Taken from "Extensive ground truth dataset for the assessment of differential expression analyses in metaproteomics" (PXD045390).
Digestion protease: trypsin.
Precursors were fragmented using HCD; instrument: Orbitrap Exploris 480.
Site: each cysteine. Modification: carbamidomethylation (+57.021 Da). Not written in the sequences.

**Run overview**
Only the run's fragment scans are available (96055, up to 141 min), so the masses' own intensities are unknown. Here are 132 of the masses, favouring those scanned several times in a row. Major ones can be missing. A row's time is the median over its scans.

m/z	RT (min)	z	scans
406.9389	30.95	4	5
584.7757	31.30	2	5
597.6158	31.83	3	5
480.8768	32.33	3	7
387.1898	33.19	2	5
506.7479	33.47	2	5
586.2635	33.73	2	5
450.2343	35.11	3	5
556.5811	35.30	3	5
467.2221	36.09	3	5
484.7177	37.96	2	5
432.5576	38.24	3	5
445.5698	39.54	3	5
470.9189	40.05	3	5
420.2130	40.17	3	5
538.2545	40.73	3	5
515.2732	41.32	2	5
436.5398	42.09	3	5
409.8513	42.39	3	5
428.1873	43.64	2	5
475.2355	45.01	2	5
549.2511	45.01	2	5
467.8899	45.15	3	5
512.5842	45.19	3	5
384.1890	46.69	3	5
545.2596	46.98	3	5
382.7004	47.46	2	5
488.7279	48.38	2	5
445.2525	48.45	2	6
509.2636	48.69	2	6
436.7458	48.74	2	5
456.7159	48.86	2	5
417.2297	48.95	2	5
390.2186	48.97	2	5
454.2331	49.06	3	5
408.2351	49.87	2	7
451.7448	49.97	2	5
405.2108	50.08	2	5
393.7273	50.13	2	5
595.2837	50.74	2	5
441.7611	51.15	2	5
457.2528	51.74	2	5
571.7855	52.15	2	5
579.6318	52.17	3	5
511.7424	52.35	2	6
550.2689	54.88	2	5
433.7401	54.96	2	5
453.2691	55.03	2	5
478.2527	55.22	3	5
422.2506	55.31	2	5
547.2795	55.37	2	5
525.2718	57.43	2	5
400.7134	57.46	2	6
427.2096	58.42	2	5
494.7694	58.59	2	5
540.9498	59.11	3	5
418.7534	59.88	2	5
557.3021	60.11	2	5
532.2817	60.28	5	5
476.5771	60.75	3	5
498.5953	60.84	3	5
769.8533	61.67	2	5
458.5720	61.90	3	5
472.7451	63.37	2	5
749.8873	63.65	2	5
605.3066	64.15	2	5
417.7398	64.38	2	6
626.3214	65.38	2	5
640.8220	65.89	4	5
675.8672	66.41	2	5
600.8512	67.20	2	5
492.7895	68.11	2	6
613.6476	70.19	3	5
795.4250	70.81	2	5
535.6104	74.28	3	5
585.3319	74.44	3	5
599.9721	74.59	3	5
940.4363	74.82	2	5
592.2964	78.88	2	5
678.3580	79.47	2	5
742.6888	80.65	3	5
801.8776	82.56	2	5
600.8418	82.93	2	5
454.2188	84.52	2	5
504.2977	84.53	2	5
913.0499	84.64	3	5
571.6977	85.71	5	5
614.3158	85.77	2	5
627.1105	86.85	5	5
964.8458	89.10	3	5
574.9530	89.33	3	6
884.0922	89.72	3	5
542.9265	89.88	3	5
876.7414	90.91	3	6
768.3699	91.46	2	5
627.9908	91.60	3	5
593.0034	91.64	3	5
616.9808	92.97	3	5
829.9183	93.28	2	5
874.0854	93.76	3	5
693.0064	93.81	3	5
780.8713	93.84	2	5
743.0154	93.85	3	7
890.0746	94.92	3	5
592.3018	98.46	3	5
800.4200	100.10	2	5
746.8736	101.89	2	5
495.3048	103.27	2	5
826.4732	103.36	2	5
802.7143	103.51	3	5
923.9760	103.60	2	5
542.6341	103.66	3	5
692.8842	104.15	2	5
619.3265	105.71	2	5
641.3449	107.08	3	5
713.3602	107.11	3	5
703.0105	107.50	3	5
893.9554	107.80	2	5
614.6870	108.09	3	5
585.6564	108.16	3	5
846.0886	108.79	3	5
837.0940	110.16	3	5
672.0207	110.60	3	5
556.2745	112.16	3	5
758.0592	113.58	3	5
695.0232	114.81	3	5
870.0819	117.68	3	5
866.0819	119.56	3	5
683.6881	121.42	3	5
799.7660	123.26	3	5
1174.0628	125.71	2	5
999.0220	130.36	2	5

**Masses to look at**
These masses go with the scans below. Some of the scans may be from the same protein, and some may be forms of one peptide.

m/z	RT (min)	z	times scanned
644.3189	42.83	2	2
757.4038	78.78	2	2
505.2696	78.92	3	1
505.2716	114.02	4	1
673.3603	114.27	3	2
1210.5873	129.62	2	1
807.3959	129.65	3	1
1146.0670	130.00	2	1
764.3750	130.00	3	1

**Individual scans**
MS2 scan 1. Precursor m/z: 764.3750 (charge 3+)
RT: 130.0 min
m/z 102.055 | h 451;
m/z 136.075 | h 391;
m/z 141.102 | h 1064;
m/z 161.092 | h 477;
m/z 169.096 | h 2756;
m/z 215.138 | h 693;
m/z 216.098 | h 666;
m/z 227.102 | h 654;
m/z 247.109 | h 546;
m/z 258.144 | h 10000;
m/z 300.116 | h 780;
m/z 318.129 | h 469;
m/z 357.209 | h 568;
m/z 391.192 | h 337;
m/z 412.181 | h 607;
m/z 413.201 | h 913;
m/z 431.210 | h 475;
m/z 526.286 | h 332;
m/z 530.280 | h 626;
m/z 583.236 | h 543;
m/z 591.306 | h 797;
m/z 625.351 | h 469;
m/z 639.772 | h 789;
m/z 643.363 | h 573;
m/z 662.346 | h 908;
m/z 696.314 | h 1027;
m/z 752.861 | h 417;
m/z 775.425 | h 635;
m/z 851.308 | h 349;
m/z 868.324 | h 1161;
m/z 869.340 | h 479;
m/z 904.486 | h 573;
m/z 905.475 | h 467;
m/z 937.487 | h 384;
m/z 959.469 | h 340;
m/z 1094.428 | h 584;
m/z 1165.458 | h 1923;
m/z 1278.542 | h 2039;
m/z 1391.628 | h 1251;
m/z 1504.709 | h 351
Proposed peptide: QGPEPDDEPEAILISETLVPAA [good]
From: Transmembrane cytochrome D ubiquinol oxidase subunit I (pRL90278, Q1M8G4, Rhizobium johnstonii)
Fragment matches:
m/z 258.144: y3
m/z 169.096: internal-PA
m/z 1278.542: b12
m/z 1165.458: b11
m/z 1391.628: b13
m/z 868.324: b8
m/z 141.102: internal-PA-CO
m/z 300.116: internal-SET-H2O
m/z 215.138: internal-TL
m/z 227.102: internal-PE
m/z 412.181: b4
m/z 1094.428: b10
m/z 357.209: y4
m/z 161.092: y2
m/z 431.210: internal-ISET
m/z 318.129: internal-SET
m/z 102.055: E immonium
m/z 1504.709: b14
m/z 851.308: b8-NH3

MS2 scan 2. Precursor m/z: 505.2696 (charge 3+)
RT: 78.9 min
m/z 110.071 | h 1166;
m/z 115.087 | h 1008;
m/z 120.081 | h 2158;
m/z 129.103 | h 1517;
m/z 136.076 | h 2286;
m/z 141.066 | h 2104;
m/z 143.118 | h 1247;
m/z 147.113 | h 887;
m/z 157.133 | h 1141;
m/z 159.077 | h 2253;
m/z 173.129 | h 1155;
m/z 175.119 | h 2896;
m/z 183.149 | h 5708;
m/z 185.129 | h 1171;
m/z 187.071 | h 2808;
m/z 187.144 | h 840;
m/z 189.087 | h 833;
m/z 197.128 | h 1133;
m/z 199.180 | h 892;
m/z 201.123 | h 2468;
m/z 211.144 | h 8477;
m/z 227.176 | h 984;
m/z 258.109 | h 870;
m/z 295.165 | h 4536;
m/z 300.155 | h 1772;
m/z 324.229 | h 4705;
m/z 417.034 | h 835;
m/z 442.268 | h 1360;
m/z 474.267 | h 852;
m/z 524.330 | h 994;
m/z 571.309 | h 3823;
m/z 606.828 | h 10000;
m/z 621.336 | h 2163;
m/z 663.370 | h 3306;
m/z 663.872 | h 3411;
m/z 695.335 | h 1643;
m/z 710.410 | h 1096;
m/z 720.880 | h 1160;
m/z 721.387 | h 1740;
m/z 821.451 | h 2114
Proposed peptide: NTLPSITAGEAGLNR [tentative]
From: RNA polymerase sigma factor RpoH (rpoH, Q1MCS4, Rhizobium johnstonii), if the peptide is right
Fragment matches:
m/z 175.119: y1

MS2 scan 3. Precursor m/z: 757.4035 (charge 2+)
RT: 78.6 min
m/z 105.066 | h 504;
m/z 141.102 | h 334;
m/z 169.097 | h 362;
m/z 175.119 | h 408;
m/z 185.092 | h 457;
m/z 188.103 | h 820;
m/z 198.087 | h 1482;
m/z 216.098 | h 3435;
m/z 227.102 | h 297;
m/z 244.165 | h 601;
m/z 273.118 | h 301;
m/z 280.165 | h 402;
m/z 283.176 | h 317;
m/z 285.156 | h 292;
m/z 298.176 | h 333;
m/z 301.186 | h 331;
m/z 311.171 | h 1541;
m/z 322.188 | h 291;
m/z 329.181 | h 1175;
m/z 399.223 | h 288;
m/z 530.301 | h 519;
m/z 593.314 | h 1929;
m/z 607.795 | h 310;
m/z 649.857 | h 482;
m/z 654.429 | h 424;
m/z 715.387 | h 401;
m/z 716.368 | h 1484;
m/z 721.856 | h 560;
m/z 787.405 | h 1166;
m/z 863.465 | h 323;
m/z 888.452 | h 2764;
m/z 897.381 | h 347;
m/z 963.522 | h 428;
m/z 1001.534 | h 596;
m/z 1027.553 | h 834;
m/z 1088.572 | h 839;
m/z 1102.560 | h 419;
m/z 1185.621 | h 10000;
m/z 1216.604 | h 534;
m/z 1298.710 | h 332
Proposed peptide: NTLPSITAGEAGLNR [firm]
From: RNA polymerase sigma factor RpoH (rpoH, Q1MCS4, Rhizobium johnstonii)
Fragment matches:
m/z 1185.621: y12
m/z 216.098: b2
m/z 888.452: y9
m/z 593.314: y12++
m/z 311.171: b3-H2O
m/z 716.368: y7
m/z 198.087: b2-H2O
m/z 329.181: b3
m/z 787.405: y8
m/z 1088.572: y11
m/z 188.103: a2
m/z 1001.534: y10
m/z 530.301: y5
m/z 649.857: y13++
m/z 185.092: internal-PS
m/z 175.119: y1
m/z 280.165: internal-LPS-H2O
m/z 298.176: internal-LPS
m/z 1298.710: y13
m/z 301.186: a3
m/z 285.156: internal-GLN
m/z 399.223: internal-TLPS

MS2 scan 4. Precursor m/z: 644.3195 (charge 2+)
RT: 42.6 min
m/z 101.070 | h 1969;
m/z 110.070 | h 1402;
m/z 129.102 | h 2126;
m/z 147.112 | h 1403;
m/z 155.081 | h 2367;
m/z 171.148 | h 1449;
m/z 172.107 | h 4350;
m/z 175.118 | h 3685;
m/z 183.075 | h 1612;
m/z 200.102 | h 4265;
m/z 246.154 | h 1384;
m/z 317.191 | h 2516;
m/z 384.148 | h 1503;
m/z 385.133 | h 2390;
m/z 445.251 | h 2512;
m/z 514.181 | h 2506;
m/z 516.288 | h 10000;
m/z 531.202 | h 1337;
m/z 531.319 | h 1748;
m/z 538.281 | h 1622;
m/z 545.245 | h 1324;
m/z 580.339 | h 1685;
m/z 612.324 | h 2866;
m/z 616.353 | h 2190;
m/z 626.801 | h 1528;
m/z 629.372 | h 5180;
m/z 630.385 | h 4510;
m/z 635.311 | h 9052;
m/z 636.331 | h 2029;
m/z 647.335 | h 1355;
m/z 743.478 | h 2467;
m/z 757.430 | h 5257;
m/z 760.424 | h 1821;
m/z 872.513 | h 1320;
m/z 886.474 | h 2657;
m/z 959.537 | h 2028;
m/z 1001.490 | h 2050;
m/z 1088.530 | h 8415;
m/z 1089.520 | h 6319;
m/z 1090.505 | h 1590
Proposed peptide: QASDEQIAQAAR [firm]
From: Transmembrane cytochrome D ubiquinol oxidase subunit I (pRL90278, Q1M8G4, Rhizobium johnstonii)
Fragment matches:
m/z 516.288: y5
m/z 635.311: precursor-H2O++
m/z 1088.530: y10
m/z 757.430: y7
m/z 629.372: y6
m/z 172.107: a2
m/z 200.102: b2
m/z 175.118: y1
m/z 886.474: y8
m/z 317.191: y3
m/z 445.251: y4
m/z 514.181: b5-NH3
m/z 385.133: b4-NH3
m/z 1001.490: y9
m/z 101.070: a1
m/z 183.075: b2-NH3
m/z 384.148: b4-H2O
m/z 246.154: y2
m/z 531.202: b5

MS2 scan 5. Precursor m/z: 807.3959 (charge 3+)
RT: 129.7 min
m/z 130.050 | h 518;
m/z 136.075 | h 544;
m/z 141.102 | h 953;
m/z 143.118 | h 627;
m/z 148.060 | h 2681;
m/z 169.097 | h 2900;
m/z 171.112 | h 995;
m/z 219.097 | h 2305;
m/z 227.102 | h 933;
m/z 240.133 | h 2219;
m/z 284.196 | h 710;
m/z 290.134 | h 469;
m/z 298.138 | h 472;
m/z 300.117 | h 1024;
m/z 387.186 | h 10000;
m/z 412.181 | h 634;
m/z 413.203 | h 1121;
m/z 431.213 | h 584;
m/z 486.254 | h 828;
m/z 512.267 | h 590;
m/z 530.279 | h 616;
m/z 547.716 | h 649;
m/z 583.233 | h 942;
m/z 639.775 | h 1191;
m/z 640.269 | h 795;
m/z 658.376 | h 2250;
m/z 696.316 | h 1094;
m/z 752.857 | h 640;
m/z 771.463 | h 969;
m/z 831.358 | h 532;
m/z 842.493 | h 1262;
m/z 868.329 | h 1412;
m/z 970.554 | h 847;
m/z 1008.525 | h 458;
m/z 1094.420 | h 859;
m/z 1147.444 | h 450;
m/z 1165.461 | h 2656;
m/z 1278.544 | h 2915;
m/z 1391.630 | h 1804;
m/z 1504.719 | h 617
Compared with scan 1, this peptide measures about 129.06 Da heavier. The peaks in common include scan 1's b4, b8, b10, b11, b12, b13 and b14.
Proposed peptide: QGPEPDDEPEAILISETLVPAAE [firm]
From: Transmembrane cytochrome D ubiquinol oxidase subunit I (pRL90278, Q1M8G4, Rhizobium johnstonii)
Fragment matches:
m/z 387.186: y4
m/z 1278.544: b12
m/z 169.097: internal-PA
m/z 148.060: y1
m/z 1165.461: b11
m/z 219.097: y2
m/z 240.133: internal-PAA
m/z 1391.630: b13
m/z 868.329: b8
m/z 141.102: internal-PA-CO
m/z 227.102: internal-PE
m/z 1094.420: b10
m/z 486.254: y5
m/z 412.181: b4
m/z 1504.719: b14
m/z 431.213: internal-ISET
m/z 130.050: y1-H2O
m/z 298.138: internal-PEA
m/z 290.134: y3
m/z 1147.444: b11-H2O
Probably co-isolated: AVLPEELGQALSELQALPATLEK/3 at m/z 807.45, with b2 171.112, b3 284.196, y6 658.376, y7 771.463, y8 842.493, y9 970.554

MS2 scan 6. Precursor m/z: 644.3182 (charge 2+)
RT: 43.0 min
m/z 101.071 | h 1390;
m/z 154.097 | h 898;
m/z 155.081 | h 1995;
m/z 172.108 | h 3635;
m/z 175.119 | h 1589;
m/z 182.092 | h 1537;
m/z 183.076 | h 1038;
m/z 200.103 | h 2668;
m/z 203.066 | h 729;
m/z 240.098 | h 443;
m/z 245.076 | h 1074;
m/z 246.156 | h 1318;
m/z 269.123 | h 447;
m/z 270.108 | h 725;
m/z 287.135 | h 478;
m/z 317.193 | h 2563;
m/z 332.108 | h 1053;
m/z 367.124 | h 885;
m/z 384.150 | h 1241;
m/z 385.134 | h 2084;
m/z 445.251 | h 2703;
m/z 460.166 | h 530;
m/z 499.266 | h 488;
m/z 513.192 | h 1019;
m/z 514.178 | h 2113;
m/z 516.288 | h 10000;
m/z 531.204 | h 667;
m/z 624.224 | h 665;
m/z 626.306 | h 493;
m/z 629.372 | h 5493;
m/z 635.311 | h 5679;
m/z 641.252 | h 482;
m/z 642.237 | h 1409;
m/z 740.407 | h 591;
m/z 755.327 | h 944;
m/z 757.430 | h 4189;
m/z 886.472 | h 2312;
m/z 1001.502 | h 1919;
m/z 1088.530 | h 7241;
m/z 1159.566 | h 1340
The same precursor as scan 4 and at about the same time. The peaks in common include that scan's y3, y4, y5, y6, y7, y8, y9 and y10.
Proposed peptide: QASDEQIAQAAR [firm]
From: Transmembrane cytochrome D ubiquinol oxidase subunit I (pRL90278, Q1M8G4, Rhizobium johnstonii)
Fragment matches:
m/z 516.288: y5
m/z 1088.530: y10
m/z 635.311: precursor-H2O++
m/z 629.372: y6
m/z 757.430: y7
m/z 172.108: a2
m/z 445.251: y4
m/z 200.103: b2
m/z 317.193: y3
m/z 886.472: y8
m/z 514.178: b5-NH3
m/z 385.134: b4-NH3
m/z 1001.502: y9
m/z 175.119: y1
m/z 182.092: b2-H2O
m/z 642.237: b6-NH3
m/z 101.071: a1
m/z 1159.566: y11
m/z 246.156: y2
m/z 384.150: b4-H2O
m/z 245.076: internal-DE
m/z 332.108: internal-SDE
m/z 183.076: b2-NH3
m/z 513.192: b5-H2O
m/z 755.327: b7-NH3
m/z 203.066: internal-SD
m/z 270.108: b3-NH3
m/z 531.204: b5
m/z 740.407: y7-NH3
m/z 460.166: internal-SDEQ
m/z 499.266: y5-NH3
m/z 641.252: b6-H2O
m/z 287.135: b3
m/z 269.123: b3-H2O

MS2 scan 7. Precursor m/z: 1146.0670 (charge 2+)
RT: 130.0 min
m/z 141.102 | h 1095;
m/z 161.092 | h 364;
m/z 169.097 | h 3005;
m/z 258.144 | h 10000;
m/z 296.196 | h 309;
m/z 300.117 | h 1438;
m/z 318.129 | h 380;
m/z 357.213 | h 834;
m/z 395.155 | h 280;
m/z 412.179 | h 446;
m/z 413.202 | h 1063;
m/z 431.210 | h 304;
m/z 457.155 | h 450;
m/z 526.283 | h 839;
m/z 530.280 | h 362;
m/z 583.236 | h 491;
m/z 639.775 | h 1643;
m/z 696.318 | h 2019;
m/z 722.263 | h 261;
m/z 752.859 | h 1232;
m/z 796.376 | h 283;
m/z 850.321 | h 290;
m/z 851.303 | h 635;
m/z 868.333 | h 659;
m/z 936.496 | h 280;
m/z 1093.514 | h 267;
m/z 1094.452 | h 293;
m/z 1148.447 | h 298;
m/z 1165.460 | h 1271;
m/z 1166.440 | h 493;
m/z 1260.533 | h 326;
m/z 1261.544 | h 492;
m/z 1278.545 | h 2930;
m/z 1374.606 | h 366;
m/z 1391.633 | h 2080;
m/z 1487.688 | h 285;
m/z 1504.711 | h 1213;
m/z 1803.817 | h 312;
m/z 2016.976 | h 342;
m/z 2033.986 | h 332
The same neutral mass as scan 1, in a different charge state and at about the same time. The peaks in common include that scan's b8, b11, b12, b13, b14, y2, y3 and y4.
Proposed peptide: QGPEPDDEPEAILISETLVPAA [good]
From: Transmembrane cytochrome D ubiquinol oxidase subunit I (pRL90278, Q1M8G4, Rhizobium johnstonii)
Fragment matches:
m/z 258.144: y3
m/z 169.097: internal-PA
m/z 1278.545: b12
m/z 1391.633: b13
m/z 300.117: internal-SET-H2O
m/z 1165.460: b11
m/z 1504.711: b14
m/z 141.102: internal-PA-CO
m/z 357.213: y4
m/z 868.333: b8
m/z 851.303: b8-NH3
m/z 1261.544: b12-H2O isotope
m/z 457.155: internal-EPDD
m/z 412.179: b4
m/z 318.129: internal-SET
m/z 1374.606: b13-NH3
m/z 161.092: y2
m/z 2016.976: b19-NH3
m/z 2033.986: b19
m/z 1260.533: b12-H2O
m/z 1803.817: b17-H2O
m/z 431.210: internal-ISET
m/z 850.321: b8-H2O
m/z 1487.688: b14-NH3
m/z 395.155: b4-NH3
m/z 722.263: b7-NH3

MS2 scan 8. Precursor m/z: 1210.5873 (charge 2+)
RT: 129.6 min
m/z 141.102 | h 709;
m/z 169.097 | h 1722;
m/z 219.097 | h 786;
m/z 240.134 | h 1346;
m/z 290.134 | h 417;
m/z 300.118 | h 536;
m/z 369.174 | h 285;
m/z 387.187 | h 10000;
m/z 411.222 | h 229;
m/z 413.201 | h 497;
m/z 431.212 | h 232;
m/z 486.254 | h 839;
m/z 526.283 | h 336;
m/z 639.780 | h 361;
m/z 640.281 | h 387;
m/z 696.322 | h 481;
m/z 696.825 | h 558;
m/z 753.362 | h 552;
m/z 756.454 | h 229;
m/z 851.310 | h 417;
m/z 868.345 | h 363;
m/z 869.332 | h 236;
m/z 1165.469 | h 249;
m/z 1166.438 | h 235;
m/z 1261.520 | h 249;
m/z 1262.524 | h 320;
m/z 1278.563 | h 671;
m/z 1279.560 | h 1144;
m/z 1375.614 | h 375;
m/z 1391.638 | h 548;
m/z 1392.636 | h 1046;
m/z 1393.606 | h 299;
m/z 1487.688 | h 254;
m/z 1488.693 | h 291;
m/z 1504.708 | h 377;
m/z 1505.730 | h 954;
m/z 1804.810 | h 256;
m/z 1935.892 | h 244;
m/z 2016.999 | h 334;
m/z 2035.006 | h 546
The same neutral mass as scan 5, at another charge and at about the same time. The peaks in common include that scan's b11, b12, b13, b14, y2, y3, y4 and y5.
Proposed peptide: QGPEPDDEPEAILISETLVPAAE [good]
From: Transmembrane cytochrome D ubiquinol oxidase subunit I (pRL90278, Q1M8G4, Rhizobium johnstonii)
Fragment matches:
m/z 387.187: y4
m/z 169.097: internal-PA
m/z 240.134: internal-PAA
m/z 486.254: y5
m/z 219.097: y2
m/z 141.102: internal-PA-CO
m/z 1278.563: b12
m/z 1391.638: b13
m/z 290.134: y3
m/z 851.310: b8-NH3
m/z 1504.708: b14
m/z 868.345: b8
m/z 2016.999: b19-NH3
m/z 1262.524: b12-NH3 isotope
m/z 1488.693: b14-NH3 isotope
m/z 369.174: y4-H2O
m/z 1804.810: b17-NH3
m/z 1487.688: b14-NH3
m/z 1261.520: b12-NH3
m/z 1165.469: b11
m/z 431.212: internal-ISET
m/z 411.222: internal-PEAI

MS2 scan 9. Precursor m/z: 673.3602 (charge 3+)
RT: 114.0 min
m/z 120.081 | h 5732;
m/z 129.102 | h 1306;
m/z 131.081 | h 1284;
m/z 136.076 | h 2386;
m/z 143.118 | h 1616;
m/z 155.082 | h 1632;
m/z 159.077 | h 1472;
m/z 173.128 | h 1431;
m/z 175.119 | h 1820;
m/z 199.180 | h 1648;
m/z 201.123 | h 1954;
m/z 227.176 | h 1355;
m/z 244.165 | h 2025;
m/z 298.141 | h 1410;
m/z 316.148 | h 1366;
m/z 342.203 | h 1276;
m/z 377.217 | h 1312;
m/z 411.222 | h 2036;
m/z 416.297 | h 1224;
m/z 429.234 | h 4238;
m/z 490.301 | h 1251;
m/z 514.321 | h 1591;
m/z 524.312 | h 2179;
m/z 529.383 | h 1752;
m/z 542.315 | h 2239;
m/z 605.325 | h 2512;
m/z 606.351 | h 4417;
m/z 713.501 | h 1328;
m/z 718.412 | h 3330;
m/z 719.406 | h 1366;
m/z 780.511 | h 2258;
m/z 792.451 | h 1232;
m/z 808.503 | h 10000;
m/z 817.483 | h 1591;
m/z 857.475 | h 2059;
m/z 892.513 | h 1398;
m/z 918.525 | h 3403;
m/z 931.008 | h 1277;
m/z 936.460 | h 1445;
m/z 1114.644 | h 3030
Proposed peptide: ASFEDLGHDLGYALLLKR [good]
From: Transmembrane cytochrome D ubiquinol oxidase subunit I (pRL90278, Q1M8G4, Rhizobium johnstonii)
Fragment matches:
m/z 120.081: F immonium
m/z 136.076: Y immonium
m/z 175.119: y1
m/z 529.383: y4
m/z 159.077: b2
m/z 713.501: y6
m/z 131.081: a2
m/z 792.451: y14++
m/z 416.297: y3
Probably co-isolated: SLIRPGALPPVTVLDITTR/3 at m/z 673.73, with b2 201.123, y3 377.217, y4 490.301, y5 605.325, y6 718.412, b8 808.503, y7 817.483, y8 918.525, y10 1114.644

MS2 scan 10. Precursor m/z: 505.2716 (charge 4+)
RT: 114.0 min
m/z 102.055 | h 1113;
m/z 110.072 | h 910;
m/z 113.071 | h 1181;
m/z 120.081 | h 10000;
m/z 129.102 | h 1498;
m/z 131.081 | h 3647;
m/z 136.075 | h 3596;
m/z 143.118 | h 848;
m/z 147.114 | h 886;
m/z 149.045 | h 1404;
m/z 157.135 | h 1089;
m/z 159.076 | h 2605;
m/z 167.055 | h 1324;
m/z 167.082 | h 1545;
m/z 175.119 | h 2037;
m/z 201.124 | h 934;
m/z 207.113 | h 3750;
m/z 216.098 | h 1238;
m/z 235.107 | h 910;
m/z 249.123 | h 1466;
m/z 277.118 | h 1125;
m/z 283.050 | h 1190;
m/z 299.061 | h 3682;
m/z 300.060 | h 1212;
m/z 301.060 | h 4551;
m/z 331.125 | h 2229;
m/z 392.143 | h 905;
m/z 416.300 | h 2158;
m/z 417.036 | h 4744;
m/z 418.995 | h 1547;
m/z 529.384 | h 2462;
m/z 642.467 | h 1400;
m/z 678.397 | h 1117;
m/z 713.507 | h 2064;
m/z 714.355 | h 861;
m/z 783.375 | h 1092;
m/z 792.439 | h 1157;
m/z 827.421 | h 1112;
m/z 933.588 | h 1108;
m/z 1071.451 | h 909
The same neutral mass as scan 9, at another charge and at about the same time. Shared peaks include that scan's b2, y1, y3, y4, y6 and y14++.
Proposed peptide: ASFEDLGHDLGYALLLKR [firm]
From: Transmembrane cytochrome D ubiquinol oxidase subunit I (pRL90278, Q1M8G4, Rhizobium johnstonii)
Fragment matches:
m/z 120.081: F immonium
m/z 207.113: internal-SF-CO
m/z 131.081: a2
m/z 136.075: Y immonium
m/z 159.076: b2
m/z 529.384: y4
m/z 416.300: y3
m/z 713.507: y6
m/z 175.119: y1
m/z 249.123: internal-FE-CO
m/z 642.467: y5
m/z 792.439: y14++
m/z 277.118: internal-FE
m/z 678.397: y12++
m/z 102.055: E immonium
m/z 933.588: y8
m/z 110.072: H immonium
m/z 235.107: internal-SF
m/z 392.143: internal-FED

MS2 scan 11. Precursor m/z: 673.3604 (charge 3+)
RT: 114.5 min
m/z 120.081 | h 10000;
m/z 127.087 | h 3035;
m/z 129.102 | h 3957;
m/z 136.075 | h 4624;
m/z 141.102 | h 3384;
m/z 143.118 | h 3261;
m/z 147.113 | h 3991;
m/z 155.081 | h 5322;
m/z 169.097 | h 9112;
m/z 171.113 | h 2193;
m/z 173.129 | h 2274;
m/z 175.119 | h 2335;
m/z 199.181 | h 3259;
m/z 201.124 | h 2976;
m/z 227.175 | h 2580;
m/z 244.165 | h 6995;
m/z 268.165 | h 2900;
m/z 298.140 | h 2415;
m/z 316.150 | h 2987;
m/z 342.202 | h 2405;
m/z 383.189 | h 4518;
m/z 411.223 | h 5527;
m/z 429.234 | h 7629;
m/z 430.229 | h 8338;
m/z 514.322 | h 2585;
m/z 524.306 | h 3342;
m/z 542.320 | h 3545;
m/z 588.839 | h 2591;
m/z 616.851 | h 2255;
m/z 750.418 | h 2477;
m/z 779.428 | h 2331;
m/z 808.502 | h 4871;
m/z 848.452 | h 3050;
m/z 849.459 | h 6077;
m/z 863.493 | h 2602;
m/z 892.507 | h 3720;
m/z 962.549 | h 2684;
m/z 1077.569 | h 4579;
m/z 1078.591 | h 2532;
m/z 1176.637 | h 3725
Proposed peptide: ASFEDLGHDLGYALLLKR [tentative]
From: Transmembrane cytochrome D ubiquinol oxidase subunit I (pRL90278, Q1M8G4, Rhizobium johnstonii), if the peptide is right
Fragment matches:
m/z 120.081: F immonium
m/z 136.075: Y immonium
m/z 848.452: y15-NH3++
m/z 175.119: y1

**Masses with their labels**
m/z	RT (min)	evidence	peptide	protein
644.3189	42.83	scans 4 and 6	QASDEQIAQAAR	Transmembrane cytochrome D ubiquinol oxidase subunit I (Q1M8G4)
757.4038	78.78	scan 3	NTLPSITAGEAGLNR	rpoH
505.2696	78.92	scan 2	NTLPSITAGEAGLNR (uncertain)	rpoH, if the peptide is right
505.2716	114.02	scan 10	ASFEDLGHDLGYALLLKR	Transmembrane cytochrome D ubiquinol oxidase subunit I (Q1M8G4)
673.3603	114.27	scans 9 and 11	ASFEDLGHDLGYALLLKR	Transmembrane cytochrome D ubiquinol oxidase subunit I (Q1M8G4)
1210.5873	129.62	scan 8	QGPEPDDEPEAILISETLVPAAE	Transmembrane cytochrome D ubiquinol oxidase subunit I (Q1M8G4)
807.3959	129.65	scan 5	QGPEPDDEPEAILISETLVPAAE	Transmembrane cytochrome D ubiquinol oxidase subunit I (Q1M8G4)
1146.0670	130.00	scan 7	QGPEPDDEPEAILISETLVPAA	Transmembrane cytochrome D ubiquinol oxidase subunit I (Q1M8G4)
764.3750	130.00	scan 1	QGPEPDDEPEAILISETLVPAA	Transmembrane cytochrome D ubiquinol oxidase subunit I (Q1M8G4)

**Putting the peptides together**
- Scans 1, 4, 5, 6, 7, 8, 9 and 10: 4 peptides of Transmembrane cytochrome D ubiquinol oxidase subunit I (pRL90278, Q1M8G4, Rhizobium johnstonii). These scans cover residues 347-364, 371-382 and 504-526 of its 526 residues. Scan 11 may belong here too.